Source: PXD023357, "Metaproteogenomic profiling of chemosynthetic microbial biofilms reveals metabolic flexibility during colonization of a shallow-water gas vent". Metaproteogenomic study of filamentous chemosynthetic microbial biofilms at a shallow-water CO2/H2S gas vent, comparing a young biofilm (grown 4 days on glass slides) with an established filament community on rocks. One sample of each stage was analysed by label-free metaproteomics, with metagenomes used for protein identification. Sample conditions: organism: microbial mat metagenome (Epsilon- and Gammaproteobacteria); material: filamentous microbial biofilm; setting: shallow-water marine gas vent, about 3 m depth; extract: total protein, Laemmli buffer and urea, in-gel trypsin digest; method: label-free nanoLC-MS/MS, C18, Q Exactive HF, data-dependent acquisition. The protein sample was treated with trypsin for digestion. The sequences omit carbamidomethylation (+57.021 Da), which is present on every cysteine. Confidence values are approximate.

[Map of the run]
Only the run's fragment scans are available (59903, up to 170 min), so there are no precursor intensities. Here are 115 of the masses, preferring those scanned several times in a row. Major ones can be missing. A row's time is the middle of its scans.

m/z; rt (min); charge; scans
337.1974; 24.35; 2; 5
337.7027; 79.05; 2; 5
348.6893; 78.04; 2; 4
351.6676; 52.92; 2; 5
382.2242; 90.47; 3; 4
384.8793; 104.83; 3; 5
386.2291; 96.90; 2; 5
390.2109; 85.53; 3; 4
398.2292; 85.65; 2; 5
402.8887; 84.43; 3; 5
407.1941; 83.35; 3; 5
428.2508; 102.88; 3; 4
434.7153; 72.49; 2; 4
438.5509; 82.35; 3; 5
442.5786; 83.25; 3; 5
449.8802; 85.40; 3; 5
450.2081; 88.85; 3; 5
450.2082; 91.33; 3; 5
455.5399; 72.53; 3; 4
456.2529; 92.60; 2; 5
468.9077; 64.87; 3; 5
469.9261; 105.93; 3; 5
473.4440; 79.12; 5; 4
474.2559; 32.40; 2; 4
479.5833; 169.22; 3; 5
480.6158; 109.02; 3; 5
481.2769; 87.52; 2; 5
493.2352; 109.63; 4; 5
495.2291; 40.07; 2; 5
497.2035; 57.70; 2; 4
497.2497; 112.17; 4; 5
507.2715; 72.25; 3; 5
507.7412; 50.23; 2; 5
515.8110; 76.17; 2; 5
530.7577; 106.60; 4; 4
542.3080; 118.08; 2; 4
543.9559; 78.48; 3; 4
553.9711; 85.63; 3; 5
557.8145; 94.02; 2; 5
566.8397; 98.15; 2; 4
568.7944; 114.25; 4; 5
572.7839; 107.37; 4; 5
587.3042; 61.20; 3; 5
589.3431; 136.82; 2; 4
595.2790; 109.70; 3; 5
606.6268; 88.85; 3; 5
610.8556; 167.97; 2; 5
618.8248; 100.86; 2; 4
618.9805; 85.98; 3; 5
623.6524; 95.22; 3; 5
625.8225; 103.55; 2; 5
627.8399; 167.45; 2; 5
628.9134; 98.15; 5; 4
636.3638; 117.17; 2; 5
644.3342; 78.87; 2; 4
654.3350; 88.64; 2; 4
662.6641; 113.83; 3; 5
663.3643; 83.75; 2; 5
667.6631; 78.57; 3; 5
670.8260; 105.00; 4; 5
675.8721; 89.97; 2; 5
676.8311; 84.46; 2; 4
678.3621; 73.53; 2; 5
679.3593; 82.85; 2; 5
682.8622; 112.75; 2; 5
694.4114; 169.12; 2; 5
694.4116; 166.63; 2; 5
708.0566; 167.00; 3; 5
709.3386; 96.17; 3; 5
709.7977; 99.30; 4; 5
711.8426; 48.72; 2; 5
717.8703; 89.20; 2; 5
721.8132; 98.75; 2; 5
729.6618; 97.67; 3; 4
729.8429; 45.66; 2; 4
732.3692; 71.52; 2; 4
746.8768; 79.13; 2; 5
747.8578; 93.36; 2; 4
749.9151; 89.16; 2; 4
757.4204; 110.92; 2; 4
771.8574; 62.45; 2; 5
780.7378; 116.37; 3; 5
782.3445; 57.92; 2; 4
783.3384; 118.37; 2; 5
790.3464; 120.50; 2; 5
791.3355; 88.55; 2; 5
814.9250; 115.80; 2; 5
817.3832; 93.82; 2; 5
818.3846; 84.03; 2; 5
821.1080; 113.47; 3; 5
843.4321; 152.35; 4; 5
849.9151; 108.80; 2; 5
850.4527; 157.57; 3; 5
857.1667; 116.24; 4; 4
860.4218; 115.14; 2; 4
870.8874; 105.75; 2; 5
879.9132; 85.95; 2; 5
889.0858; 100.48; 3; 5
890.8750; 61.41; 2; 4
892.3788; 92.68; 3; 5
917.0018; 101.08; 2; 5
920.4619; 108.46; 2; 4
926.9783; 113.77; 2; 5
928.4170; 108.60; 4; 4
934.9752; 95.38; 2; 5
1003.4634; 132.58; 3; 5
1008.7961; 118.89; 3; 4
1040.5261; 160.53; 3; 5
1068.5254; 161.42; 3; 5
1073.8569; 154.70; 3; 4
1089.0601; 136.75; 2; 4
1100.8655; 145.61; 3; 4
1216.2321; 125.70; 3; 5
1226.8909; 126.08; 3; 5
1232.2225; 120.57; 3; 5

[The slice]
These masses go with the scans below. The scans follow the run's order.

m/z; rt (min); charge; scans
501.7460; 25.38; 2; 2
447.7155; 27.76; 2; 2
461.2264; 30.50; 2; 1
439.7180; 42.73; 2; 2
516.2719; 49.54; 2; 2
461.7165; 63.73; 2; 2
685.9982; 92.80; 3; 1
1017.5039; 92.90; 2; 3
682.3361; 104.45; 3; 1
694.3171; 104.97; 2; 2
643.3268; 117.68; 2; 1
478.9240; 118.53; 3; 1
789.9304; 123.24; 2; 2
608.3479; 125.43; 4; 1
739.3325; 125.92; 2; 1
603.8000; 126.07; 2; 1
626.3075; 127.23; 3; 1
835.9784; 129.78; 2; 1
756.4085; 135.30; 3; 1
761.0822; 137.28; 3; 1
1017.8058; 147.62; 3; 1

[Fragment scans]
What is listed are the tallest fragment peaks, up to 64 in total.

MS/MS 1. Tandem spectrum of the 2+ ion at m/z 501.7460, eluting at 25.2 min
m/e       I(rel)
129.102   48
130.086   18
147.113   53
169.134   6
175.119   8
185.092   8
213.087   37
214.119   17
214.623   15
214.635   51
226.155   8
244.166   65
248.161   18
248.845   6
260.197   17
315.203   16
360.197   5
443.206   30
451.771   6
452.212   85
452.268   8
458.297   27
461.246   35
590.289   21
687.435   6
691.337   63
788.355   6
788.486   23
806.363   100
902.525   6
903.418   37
Labelled peaks:
y1 +R: 175.119
y3 +QG: 360.197
y4 +T: 461.246
y5 +E: 590.289
y6 +T: 691.337
y7 +D: 806.363
y8 +P: 903.418
y8^2: 452.212
y7-H2O: 788.355
y8-H2O^2: 443.206
a2: 169.134
PD-CO internal: 185.092
PD internal: 213.087
First choice: VPDTETQGR (prob. 99%)

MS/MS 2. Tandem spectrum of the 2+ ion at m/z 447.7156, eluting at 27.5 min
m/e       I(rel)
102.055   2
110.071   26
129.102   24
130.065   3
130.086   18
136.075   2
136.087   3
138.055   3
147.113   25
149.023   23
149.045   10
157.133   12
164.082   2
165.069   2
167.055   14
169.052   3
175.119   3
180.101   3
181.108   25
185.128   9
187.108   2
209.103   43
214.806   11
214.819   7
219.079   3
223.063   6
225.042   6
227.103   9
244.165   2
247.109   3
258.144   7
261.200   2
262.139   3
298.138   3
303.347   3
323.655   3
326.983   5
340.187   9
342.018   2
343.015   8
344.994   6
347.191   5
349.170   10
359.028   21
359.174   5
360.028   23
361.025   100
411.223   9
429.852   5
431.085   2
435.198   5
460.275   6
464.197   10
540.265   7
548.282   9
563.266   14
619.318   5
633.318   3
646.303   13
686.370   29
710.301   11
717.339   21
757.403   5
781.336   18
Labelled peaks:
y1 +K: 147.113
y2 +D: 262.139
y3 +S: 349.170
y4 +D: 464.197
y5 +V: 563.266
y6 +M[Oxidation]: 710.301
y7 +A: 781.336
b2 +LA: 185.128
y1-H2O: 129.102
y1-NH3: 130.086
y6-CH4SO: 646.303
y7-CH4SO: 717.339
a2: 157.133
First choice: LAM[Oxidation]VDSDK (prob. 99%)

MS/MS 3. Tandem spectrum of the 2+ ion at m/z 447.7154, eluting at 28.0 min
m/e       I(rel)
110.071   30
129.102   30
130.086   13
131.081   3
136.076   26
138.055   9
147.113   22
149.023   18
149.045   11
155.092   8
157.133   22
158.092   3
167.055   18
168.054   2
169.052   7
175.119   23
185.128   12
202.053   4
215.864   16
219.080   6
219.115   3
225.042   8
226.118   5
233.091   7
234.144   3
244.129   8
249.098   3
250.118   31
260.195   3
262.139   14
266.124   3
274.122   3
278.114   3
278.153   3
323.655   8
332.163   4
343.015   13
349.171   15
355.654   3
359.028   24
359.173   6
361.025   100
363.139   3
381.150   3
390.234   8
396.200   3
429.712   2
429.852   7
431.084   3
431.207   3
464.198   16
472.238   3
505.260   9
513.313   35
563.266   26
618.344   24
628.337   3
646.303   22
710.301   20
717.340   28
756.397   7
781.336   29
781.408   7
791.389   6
Same precursor as scan 2. Shared peaks include scan 2's b2, y1, y2, y3, y4, y5, y6 and y7.
Labelled peaks:
y1 +K: 147.113
y2 +D: 262.139
y3 +S: 349.171
y4 +D: 464.198
y5 +V: 563.266
y6 +M[Oxidation]: 710.301
y6^2: 355.654
y7 +A: 781.336
b2 +LA: 185.128
b3 +M[Oxidation]: 332.163
y1-H2O: 129.102
y1-NH3: 130.086
y2-H2O: 244.129
y6-CH4SO: 646.303
y6-CH4SO^2: 323.655
y7-CH4SO: 717.340
a2: 157.133
First choice: LAM[Oxidation]VDSDK (prob. 99%)

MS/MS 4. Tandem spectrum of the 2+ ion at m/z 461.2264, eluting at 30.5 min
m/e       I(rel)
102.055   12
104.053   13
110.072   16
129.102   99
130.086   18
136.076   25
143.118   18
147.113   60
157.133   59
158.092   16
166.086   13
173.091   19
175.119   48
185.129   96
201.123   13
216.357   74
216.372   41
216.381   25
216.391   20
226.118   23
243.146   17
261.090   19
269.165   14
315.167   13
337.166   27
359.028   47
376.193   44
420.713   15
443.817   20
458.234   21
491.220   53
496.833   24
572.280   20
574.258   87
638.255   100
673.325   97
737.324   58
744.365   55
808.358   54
Labelled peaks:
y1 +R: 175.119
y3 +SN: 376.193
y4 +D: 491.220
y5 +M[Oxidation]: 638.255
y6 +V: 737.324
y7 +A: 808.358
b2 +IA: 185.129
y1-NH3: 158.092
y5-CH4SO: 574.258
y6-CH4SO: 673.325
y7-CH4SO: 744.365
a2: 157.133
M immonium: 104.053
First choice: IAVM[Oxidation]DSNR (prob. 99%)

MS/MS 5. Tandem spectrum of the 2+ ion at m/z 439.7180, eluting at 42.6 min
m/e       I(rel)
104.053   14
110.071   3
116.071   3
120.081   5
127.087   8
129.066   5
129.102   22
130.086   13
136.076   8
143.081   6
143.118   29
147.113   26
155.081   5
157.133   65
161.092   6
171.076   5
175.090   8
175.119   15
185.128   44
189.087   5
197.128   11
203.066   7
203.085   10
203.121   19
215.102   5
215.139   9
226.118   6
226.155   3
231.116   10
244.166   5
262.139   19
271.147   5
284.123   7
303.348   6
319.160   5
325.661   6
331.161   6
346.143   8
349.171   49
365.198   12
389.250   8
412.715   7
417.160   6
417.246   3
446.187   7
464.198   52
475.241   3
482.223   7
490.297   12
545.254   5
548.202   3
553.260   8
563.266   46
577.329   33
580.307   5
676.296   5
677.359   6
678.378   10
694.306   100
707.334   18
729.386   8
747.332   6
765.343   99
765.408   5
Compared with scan 3, this peptide measures about 15.99 Da lighter. The peaks in common include that scan's b2, y1, y2, y3, y4 and y5. Shifted by that mass: that scan's y6 to 694.306, y7 to 765.343.
Labelled peaks:
y1 +K: 147.113
y2 +D: 262.139
y3 +S: 349.171
y4 +D: 464.198
y5 +V: 563.266
y6 +M: 694.306
y7 +A: 765.343
b2 +LA: 185.128
y1-H2O: 129.102
y1-NH3: 130.086
y3-H2O: 331.161
y4-H2O: 446.187
y5-H2O: 545.254
y6-H2O: 676.296
y7-H2O: 747.332
a2: 157.133
AM-CO internal: 175.090
DS internal: 203.066
AM internal: 203.085
MV-CO internal: 203.121
VD internal: 215.102
MV internal: 231.116
MVD internal: 346.143
VDSD internal: 417.160
M immonium: 104.053
First choice: LAMVDSDK (prob. 99%)

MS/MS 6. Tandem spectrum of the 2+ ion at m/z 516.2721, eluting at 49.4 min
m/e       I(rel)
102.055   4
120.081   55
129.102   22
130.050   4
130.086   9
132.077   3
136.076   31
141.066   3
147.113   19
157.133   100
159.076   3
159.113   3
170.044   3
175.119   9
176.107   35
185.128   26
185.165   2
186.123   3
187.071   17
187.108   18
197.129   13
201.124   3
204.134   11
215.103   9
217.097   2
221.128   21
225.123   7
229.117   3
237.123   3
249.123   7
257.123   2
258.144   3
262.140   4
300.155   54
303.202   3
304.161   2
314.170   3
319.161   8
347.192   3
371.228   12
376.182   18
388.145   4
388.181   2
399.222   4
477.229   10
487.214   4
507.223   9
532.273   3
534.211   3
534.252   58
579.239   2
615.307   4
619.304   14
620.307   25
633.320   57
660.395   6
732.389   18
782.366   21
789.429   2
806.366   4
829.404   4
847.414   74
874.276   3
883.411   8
Labelled peaks:
y1 +K: 147.113
y2 +D: 262.140
y3 +G: 319.161
y4 +G: 376.182
y5 +T: 477.229
y6 +G: 534.252
y7 +V: 633.320
y8 +V: 732.389
y9 +D: 847.414
b2 +AI: 185.128
b3 +D: 300.155
b4 +V: 399.222
y1-H2O: 129.102
y1-NH3: 130.086
y7-H2O: 615.307
y9-H2O: 829.404
a2: 157.133
a4: 371.228
GT-H2O internal: 141.066
GT internal: 159.076
DV-CO internal: 187.108
ID-CO internal: 201.124
DV internal: 215.103
ID internal: 229.117
VGT internal: 258.144
DVV internal: 314.170
First choice: AIDVVGTGGDK (prob. 99%)

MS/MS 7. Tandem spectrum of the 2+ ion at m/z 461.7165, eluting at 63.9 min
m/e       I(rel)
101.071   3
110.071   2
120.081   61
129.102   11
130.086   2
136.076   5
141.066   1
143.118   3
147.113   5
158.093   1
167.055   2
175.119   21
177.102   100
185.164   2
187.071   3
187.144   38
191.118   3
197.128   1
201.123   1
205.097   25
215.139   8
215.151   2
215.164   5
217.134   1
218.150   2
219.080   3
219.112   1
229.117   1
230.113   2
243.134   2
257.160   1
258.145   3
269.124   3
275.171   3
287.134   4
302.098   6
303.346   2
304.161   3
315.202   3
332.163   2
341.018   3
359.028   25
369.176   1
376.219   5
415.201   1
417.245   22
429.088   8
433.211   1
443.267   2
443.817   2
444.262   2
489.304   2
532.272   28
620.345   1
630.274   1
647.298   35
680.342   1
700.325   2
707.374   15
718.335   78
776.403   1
Labelled peaks:
y1 +R: 175.119
y2 +E: 304.161
y3 +L: 417.245
y4 +D: 532.272
y5 +D: 647.298
y6 +A: 718.335
b2 +GF: 205.097
y1-NH3: 158.093
y2-NH3: 287.134
y5-NH3: 630.274
y6-H2O: 700.325
a2: 177.102
AD internal: 187.071
FA-CO internal: 191.118
DL-CO internal: 201.123
LE-CO internal: 215.139
FA internal: 219.112
DL internal: 229.117
LE internal: 243.134
ADD internal: 302.098
F immonium: 120.081
First choice: GFADDLER (prob. 99%)

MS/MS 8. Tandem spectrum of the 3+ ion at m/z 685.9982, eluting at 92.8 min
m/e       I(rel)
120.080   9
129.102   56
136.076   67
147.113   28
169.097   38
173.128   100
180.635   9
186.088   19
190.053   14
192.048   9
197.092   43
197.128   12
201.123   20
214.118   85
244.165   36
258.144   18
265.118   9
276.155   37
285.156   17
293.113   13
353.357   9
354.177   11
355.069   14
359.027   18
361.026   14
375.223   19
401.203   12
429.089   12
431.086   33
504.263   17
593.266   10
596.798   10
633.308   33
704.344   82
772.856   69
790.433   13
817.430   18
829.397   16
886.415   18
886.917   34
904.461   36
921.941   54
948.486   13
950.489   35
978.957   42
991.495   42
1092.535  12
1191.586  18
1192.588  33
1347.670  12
Labelled peaks: no ion series assigned
First choice: unassigned

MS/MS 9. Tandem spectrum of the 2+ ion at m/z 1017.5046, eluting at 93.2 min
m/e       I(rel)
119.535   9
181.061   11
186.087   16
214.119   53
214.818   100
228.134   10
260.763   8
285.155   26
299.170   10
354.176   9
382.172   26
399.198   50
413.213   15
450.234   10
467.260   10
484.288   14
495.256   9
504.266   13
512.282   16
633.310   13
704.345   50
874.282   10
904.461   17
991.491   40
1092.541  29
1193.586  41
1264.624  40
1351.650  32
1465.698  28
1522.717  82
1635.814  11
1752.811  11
Labelled peaks:
y4: 504.266
y5 +E: 633.310
y6 +A: 704.345
y8 +SI: 904.461
y9 +S: 991.491
y10 +T: 1092.541
y11 +T: 1193.586
y12 +A: 1264.624
y13 +S: 1351.650
y14 +N: 1465.698
y15 +G: 1522.717
y16 +I: 1635.814
b2 +VN: 214.119
b3 +A: 285.155
b4 +N: 399.198
b5 +I: 512.282
b4-NH3: 382.172
b5-NH3: 495.256
a5: 484.288
NA internal: 186.087
NI internal: 228.134
ANI internal: 299.170
NANI internal: 413.213
First choice: VNANIGNSATTSSIAEEVEK (prob. 99%)

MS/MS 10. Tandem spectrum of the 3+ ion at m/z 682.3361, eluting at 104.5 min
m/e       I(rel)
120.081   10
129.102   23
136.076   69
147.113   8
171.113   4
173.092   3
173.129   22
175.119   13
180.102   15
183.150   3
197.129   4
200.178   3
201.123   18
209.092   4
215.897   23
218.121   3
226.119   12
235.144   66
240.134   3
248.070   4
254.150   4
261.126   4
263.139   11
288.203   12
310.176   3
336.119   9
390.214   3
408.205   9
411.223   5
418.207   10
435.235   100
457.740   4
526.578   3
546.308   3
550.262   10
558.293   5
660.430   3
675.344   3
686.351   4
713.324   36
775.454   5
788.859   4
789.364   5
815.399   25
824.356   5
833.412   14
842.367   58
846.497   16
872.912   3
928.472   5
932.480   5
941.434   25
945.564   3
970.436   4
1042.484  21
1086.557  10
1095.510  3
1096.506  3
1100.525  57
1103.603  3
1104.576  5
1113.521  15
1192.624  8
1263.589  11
Labelled peaks:
y1 +R: 175.119
y3 +PY: 435.235
y3^2: 218.121
y4 +D: 550.262
y5 +Y: 713.324
y6 +E: 842.367
y7 +V: 941.434
y8 +T: 1042.484
y9 +A: 1113.521
b3 +NKF: 390.214
b5 +GV: 546.308
b6 +E: 675.344
b8 +GT: 833.412
b9 +V: 932.480
b11 +AT: 1104.576
y3-NH3: 418.207
y6-H2O: 824.356
y9-H2O: 1095.510
b2-NH3: 226.119
b8-H2O: 815.399
b8-H2O^2: 408.205
b9-H2O^2: 457.740
b11-H2O: 1086.557
VA internal: 171.113
AT internal: 173.092
TV-CO internal: 173.129
TV internal: 201.123
PY internal: 261.126
F immonium: 120.081
Y immonium: 136.076
y9-H2O 13C: 1096.506
First choice: NKFGVEGTVATVEYDPYR (prob. 98%)

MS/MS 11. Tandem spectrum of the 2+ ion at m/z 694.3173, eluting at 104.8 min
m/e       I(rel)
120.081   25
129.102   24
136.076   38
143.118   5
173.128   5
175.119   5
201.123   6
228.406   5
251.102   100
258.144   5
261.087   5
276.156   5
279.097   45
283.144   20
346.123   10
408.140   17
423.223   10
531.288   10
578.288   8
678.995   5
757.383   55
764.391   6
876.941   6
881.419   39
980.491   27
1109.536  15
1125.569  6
Labelled peaks:
y2 +EK: 276.156
y3 +F: 423.223
y7: 881.419
y8 +V: 980.491
y9 +E: 1109.536
b2 +DY: 279.097
b3 +E: 408.140
y1-H2O: 129.102
y2-H2O: 258.144
b2-H2O: 261.087
a2: 251.102
S[Formyl]ET internal: 346.123
F immonium: 120.081
Y immonium: 136.076
First choice: DYEVS[Formyl]ETIFEK (prob. 45%); DYEVSET[Formyl]IFEK (prob. 40%)
The peaks do not settle the modification site.

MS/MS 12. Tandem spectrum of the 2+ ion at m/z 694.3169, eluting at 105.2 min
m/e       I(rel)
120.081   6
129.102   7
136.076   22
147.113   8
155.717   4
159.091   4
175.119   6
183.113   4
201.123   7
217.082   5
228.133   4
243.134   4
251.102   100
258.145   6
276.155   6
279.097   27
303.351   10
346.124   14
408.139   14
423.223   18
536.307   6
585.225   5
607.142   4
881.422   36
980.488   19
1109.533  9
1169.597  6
Labelled peaks:
y1 +K: 147.113
y2 +E: 276.155
y3 +F: 423.223
y4 +I: 536.307
y7 +S[Formyl]ET: 881.422
y8 +V: 980.488
y9 +E: 1109.533
b2 +DY: 279.097
b3 +E: 408.139
y1-H2O: 129.102
y2-H2O: 258.145
a2: 251.102
S[Formyl]ET internal: 346.124
F immonium: 120.081
Y immonium: 136.076
First choice: DYEVS[Formyl]ETIFEK (prob. 45%); DYEVSET[Formyl]IFEK (prob. 40%)
The peaks do not settle the modification site.

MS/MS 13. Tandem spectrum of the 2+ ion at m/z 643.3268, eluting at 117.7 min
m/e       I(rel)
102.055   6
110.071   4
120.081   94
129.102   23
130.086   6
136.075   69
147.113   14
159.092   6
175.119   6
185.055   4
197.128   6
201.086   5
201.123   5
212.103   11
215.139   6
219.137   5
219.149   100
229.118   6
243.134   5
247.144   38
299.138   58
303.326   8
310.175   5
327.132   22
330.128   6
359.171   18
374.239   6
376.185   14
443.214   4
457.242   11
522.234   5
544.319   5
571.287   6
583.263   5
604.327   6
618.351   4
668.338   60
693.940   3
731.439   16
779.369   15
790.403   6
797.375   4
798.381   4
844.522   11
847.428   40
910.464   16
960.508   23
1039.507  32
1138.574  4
Labelled peaks:
y1 +K: 147.113
y2 +Y: 310.175
y3 +F: 457.242
y4 +N: 571.287
y5 +P: 668.338
y6 +E: 797.375
y7 +I: 910.464
y8 +E: 1039.507
y9 +V: 1138.574
b2 +FV: 247.144
b3 +E: 376.185
y1-H2O: 129.102
y1-NH3: 130.086
y6-H2O: 779.369
a2: 219.149
VE-CO internal: 201.123
PN internal: 212.103
EI-CO internal: 215.139
VE internal: 229.118
EI internal: 243.134
PNF internal: 359.171
PNFY internal: 522.234
E immonium: 102.055
F immonium: 120.081
Y immonium: 136.075
First choice: FVEIEPNFYK (prob. 99%)
Likely co-fragmented peptide: YYIGWTENLK/2 at m/z 643.82, with b2 327.132, y3 374.239, y5 604.327, y6 790.403, y7 847.428, y8 960.508

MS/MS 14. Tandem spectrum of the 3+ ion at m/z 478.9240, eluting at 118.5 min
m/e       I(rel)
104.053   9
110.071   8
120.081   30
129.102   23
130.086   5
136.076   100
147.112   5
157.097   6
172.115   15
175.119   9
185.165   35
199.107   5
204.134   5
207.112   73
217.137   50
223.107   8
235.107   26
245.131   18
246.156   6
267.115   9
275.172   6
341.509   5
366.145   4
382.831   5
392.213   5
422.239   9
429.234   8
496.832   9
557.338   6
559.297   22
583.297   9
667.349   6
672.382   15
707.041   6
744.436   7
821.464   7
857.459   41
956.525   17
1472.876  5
Labelled peaks:
y1 +K: 147.112
y2 +G: 204.134
y3 +A: 275.172
y4 +F: 422.239
y5 +H: 559.297
y6 +I: 672.382
y8 +GQ: 857.459
y8^2: 429.234
y9 +V: 956.525
b2 +AY: 235.107
b3 +M: 366.145
y1-H2O: 129.102
y1-NH3: 130.086
y7-NH3^2: 392.213
a2: 207.112
VG internal: 157.097
ML-CO internal: 217.137
ML internal: 245.131
M immonium: 104.053
H immonium: 110.071
F immonium: 120.081
Y immonium: 136.076
First choice: AYMLVGQIHFAGK (prob. 99%)

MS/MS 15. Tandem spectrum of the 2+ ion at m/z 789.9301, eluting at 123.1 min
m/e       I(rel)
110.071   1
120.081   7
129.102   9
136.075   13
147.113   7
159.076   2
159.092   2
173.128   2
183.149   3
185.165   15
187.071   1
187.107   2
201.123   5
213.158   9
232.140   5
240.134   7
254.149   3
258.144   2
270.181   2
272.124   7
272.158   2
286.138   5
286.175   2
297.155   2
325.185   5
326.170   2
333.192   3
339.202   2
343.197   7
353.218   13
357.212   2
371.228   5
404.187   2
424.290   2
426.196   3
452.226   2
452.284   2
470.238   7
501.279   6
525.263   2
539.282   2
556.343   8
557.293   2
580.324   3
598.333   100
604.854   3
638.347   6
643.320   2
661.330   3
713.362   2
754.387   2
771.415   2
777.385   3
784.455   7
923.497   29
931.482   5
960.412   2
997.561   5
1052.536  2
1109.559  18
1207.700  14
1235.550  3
Labelled peaks:
y1 +K: 147.113
y2 +W: 333.192
y4 +PA: 501.279
y5 +P: 598.333
y6 +D: 713.362
y8 +PI: 923.497
y9 +E: 1052.536
y10 +G: 1109.559
b2 +VL: 213.158
b3 +G: 270.181
b4 +T: 371.228
y1-H2O: 129.102
b4-H2O: 353.218
b5-H2O: 452.284
b7-H2O: 638.347
a2: 185.165
GT internal: 159.076
TV-CO internal: 173.128
GE internal: 187.071
TV internal: 201.123
GTV-H2O internal: 240.134
LGT-H2O internal: 254.149
GTV internal: 258.144
LGT internal: 272.158
VGE internal: 286.138
PID internal: 326.170
PPAW internal: 452.226
W immonium: 159.092
First choice: VLGTVGEPIDPPAWK (prob. 99%)

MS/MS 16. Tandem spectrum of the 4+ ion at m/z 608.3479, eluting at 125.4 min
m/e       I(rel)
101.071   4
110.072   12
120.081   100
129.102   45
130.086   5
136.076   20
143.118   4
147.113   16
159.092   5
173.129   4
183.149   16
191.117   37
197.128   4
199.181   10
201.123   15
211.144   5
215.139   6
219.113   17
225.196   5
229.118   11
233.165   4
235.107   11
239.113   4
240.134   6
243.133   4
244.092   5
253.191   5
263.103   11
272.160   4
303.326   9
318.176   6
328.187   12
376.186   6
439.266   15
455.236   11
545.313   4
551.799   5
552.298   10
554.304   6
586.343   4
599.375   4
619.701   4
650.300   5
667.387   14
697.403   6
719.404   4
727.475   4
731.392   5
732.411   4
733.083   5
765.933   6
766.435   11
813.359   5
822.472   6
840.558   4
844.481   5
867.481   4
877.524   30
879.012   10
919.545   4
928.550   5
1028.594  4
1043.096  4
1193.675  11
Labelled peaks:
y1 +K: 147.113
y4 +GGG: 318.176
y5 +H: 455.236
y6 +V: 554.304
y7 +I: 667.387
y9 +PI: 877.524
y9^2: 439.266
y12 +GMK: 1193.675
y14^2 +TV: 697.403
y15^2 +H: 765.933
y16^2 +L: 822.472
y17^2 +L: 879.012
y17^3: 586.343
y18^2 +V: 928.550
b2 +FA: 219.113
y1-H2O: 129.102
y1-NH3: 130.086
y18-H2O^2: 919.545
a2: 191.117
TV-CO internal: 173.129
PI-CO internal: 183.149
TV internal: 201.123
PI internal: 211.144
DI internal: 229.118
HT internal: 239.113
QD internal: 244.092
DIV internal: 328.187
Q immonium: 101.071
H immonium: 110.072
F immonium: 120.081
y15^2 13C: 766.435
First choice: FAQDIVLLHTVGMKPIIVHGGGK (prob. 99%)

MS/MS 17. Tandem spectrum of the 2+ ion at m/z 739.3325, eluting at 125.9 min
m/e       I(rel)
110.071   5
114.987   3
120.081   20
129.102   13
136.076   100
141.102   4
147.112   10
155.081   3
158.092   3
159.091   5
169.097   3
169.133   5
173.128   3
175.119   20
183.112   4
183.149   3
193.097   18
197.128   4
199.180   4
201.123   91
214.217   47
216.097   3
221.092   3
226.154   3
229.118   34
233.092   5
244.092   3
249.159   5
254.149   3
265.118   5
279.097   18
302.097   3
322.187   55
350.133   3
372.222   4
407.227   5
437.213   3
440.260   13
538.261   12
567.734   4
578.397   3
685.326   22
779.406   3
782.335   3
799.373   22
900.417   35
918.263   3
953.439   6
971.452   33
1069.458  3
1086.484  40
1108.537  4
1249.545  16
Labelled peaks:
y1 +R: 175.119
y2 +F: 322.187
y3 +D: 437.213
y4 +T: 538.261
y5 +F: 685.326
y6 +N: 799.373
y7 +T: 900.417
y8 +A: 971.452
y9 +D: 1086.484
y10 +Y: 1249.545
b2 +DL: 229.118
y1-NH3: 158.092
y8-H2O: 953.439
y9-NH3: 1069.458
a2: 201.123
TN internal: 216.097
YD internal: 279.097
YDA internal: 350.133
F immonium: 120.081
Y immonium: 136.076
First choice: DLYDATNFTDFR (prob. 99%)

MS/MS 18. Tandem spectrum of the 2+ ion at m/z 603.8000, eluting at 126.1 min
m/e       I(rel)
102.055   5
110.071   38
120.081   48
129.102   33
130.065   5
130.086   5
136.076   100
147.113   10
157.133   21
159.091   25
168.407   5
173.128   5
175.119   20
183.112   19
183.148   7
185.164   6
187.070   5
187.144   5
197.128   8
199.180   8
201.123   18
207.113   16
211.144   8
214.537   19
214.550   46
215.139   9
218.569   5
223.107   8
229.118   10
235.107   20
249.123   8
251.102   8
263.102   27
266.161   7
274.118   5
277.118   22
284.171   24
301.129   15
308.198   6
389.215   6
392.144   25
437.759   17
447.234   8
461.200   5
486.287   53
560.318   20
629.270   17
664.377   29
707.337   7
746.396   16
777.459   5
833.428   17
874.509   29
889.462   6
Labelled peaks:
y1 +K: 147.113
y2 +H: 284.171
y3 +Y: 447.234
y4 +L: 560.318
y5 +W: 746.396
y6 +S: 833.428
b4: 461.200
y1-H2O: 129.102
y1-NH3: 130.086
y2-H2O: 266.161
b5-H2O: 629.270
a2: 183.112
H immonium: 110.071
Y immonium: 136.076
W immonium: 159.091
First choice: [Gln->pyro-Glu]-QVYSWLYHK (prob. 95%)

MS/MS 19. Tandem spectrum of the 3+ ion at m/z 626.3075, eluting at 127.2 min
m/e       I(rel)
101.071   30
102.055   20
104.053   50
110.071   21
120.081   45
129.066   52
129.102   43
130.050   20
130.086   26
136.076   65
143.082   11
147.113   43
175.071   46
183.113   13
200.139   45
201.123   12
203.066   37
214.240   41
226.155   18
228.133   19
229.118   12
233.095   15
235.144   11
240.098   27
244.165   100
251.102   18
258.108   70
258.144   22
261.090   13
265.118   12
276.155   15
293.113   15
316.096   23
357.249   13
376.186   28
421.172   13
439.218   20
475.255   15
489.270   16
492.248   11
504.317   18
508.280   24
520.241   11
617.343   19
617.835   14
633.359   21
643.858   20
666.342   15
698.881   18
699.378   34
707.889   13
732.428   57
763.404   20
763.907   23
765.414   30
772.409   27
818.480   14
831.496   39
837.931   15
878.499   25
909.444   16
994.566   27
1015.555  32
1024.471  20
Labelled peaks:
y1 +K: 147.113
y2 +E: 276.155
y3 +Y: 439.218
y5 +NI: 666.342
y6 +V: 765.414
y7 +I: 878.499
y8 +H: 1015.555
y8^2: 508.280
y11^2 +SAL: 643.858
y12^2 +Q: 707.889
y13^2 +E: 772.409
y14^2 +M: 837.931
b2 +DS: 203.066
y1-H2O: 129.102
y1-NH3: 130.086
y2-H2O: 258.144
y12-H2O^2: 698.881
y12-NH3^2: 699.378
y13-H2O^2: 763.404
b3-H2O: 316.096
a2: 175.071
Q immonium: 101.071
E immonium: 102.055
M immonium: 104.053
H immonium: 110.071
Y immonium: 136.076
y13-H2O^2 13C: 763.907
First choice: DSMEQSALHIVNIYEK (prob. 99%)
Likely co-fragmented peptide: GAEYVVEFIPK/2 at m/z 626.33, with b2 129.066, y2 244.165, b3 258.108, y3 357.249, b4 421.172, y4 504.317, b5 520.241, y5 633.359, y6 732.428, y7 831.496, y8 994.566

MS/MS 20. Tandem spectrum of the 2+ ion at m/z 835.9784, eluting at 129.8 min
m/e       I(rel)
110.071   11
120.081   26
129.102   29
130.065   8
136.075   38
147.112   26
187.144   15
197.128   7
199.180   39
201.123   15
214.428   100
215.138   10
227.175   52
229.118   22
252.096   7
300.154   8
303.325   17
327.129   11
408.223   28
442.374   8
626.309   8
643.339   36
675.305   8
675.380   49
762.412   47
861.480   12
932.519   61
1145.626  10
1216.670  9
Labelled peaks:
y1 +K: 147.112
y4 +GFG: 408.223
y7 +PGI: 675.380
y8 +S: 762.412
y9 +V: 861.480
y10 +A: 932.519
y12 +NV: 1145.626
y13 +A: 1216.670
b2 +LL: 227.175
y1-H2O: 129.102
a2: 199.180
VE-CO internal: 201.123
VE internal: 229.118
VEA internal: 300.154
F immonium: 120.081
First choice: LLVEANVAVSPGIGFGK (prob. 99%)

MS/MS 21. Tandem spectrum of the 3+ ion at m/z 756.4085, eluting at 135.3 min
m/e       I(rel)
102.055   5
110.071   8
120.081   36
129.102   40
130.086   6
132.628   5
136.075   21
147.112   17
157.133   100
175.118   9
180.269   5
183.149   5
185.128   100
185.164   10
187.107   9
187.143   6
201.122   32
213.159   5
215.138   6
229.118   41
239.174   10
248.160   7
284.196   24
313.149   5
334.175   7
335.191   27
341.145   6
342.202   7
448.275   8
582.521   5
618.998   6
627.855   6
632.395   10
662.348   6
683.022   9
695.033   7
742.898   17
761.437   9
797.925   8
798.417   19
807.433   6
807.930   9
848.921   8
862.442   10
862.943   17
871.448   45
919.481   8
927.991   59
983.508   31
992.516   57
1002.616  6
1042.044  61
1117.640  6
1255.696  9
Labelled peaks:
y1 +K: 147.112
y2 +T: 248.160
y3 +S: 335.191
y4 +L: 448.275
y6 +AL: 632.395
y7 +E: 761.437
y9 +LK: 1002.616
y15^2: 871.448
y16^2 +L: 927.991
y17^2 +E: 992.516
y18^2 +V: 1042.044
y18^3: 695.033
b2 +AL: 185.128
b3 +V: 284.196
y1-H2O: 129.102
y1-NH3: 130.086
y14-H2O^2: 797.925
y14-NH3^2: 798.417
y15-H2O^2: 862.442
y15-NH3^2: 862.943
y16-NH3^2: 919.481
y17-H2O^2: 983.508
a2: 157.133
LV-CO internal: 185.164
LS internal: 201.122
LV internal: 213.159
VE internal: 229.118
LVE internal: 342.202
E immonium: 102.055
H immonium: 110.071
First choice: ALVELENTEHELKEALLSTK (prob. 99%)

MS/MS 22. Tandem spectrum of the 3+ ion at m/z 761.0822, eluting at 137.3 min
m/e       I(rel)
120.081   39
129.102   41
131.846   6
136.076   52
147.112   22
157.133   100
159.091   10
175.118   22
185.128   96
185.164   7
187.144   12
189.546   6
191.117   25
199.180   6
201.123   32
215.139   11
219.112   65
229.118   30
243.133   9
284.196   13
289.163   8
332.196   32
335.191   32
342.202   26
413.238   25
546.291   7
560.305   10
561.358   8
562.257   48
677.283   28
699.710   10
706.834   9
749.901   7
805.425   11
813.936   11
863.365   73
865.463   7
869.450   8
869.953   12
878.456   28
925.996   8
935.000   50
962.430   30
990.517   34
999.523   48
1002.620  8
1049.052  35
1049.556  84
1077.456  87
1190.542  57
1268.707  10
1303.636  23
Labelled peaks:
y1 +K: 147.112
y3 +ST: 335.191
y5 +LL: 561.358
y9: 1002.620
y11 +HE: 1268.707
y14^2 +NTE[Methyl]: 813.936
y15^2 +E: 878.456
y16^2 +L: 935.000
y17^2 +E: 999.523
y18^2 +V: 1049.052
y18^3: 699.710
b2 +AL: 185.128
b3 +V: 284.196
b4 +E: 413.238
y1-H2O: 129.102
y3-H2O^2: 159.091
y14-NH3^2: 805.425
y15-H2O^2: 869.450
y16-H2O^2: 925.996
y17-H2O^2: 990.517
a2: 157.133
LVE internal: 342.202
y15-H2O^2 13C: 869.953
y18^2 13C: 1049.556
First choice: ALVELENTE[Methyl]HELKEALLSTK (prob. 40%); ALVELENTEHE[Methyl]LKEALLSTK (prob. 20%); ALVELE[Methyl]NTEHELKEALLSTK (prob. 15%); ALVELENTEHELKE[Methyl]ALLSTK (prob. 5%)
The peaks do not settle the modification site.

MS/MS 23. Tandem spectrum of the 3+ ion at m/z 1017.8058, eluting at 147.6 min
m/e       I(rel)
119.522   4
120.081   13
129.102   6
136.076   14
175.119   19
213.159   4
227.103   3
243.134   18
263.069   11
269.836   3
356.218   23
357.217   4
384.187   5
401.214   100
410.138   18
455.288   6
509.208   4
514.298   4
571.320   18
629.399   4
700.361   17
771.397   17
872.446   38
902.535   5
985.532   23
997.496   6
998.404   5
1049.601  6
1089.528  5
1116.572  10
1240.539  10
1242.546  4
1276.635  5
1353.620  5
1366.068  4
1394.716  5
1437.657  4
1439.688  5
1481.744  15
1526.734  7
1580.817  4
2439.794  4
Labelled peaks:
y1 +R: 175.119
y3 +PE: 401.214
y4 +I: 514.298
y5 +G: 571.320
y6 +E: 700.361
y7 +A: 771.397
y8 +T: 872.446
y9 +I: 985.532
y10 +M: 1116.572
y13 +SSM[Oxidation]: 1437.657
b9: 998.404
b11 +LE: 1240.539
b12 +I: 1353.620
y3-NH3: 384.187
PE internal: 227.103
LE internal: 243.134
LEI internal: 356.218
F immonium: 120.081
Y immonium: 136.076
First choice: TAYDVTM[Oxidation]EALEIGGFSSM[Oxidation]MITAEGIPER (prob. 90%)

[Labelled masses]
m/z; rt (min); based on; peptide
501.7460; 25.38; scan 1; VPDTETQGR
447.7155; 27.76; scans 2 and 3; LAM[Oxidation]VDSDK
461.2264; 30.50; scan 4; IAVM[Oxidation]DSNR
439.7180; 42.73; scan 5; LAMVDSDK
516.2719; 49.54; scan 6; AIDVVGTGGDK
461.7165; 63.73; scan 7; GFADDLER
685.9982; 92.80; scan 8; unknown
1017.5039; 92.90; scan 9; VNANIGNSATTSSIAEEVEK
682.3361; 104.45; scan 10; NKFGVEGTVATVEYDPYR
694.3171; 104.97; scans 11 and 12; DYEVS[Formyl]ETIFEK (site uncertain)
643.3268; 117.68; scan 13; FVEIEPNFYK
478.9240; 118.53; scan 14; AYMLVGQIHFAGK
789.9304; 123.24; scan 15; VLGTVGEPIDPPAWK
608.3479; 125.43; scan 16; FAQDIVLLHTVGMKPIIVHGGGK
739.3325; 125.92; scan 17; DLYDATNFTDFR
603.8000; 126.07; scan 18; [Gln->pyro-Glu]-QVYSWLYHK
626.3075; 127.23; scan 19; DSMEQSALHIVNIYEK
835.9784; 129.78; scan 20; LLVEANVAVSPGIGFGK
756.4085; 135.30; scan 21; ALVELENTEHELKEALLSTK
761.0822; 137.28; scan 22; ALVELENTE[Methyl]HELKEALLSTK (site uncertain)
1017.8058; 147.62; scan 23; TAYDVTM[Oxidation]EALEIGGFSSM[Oxidation]MITAEGIPER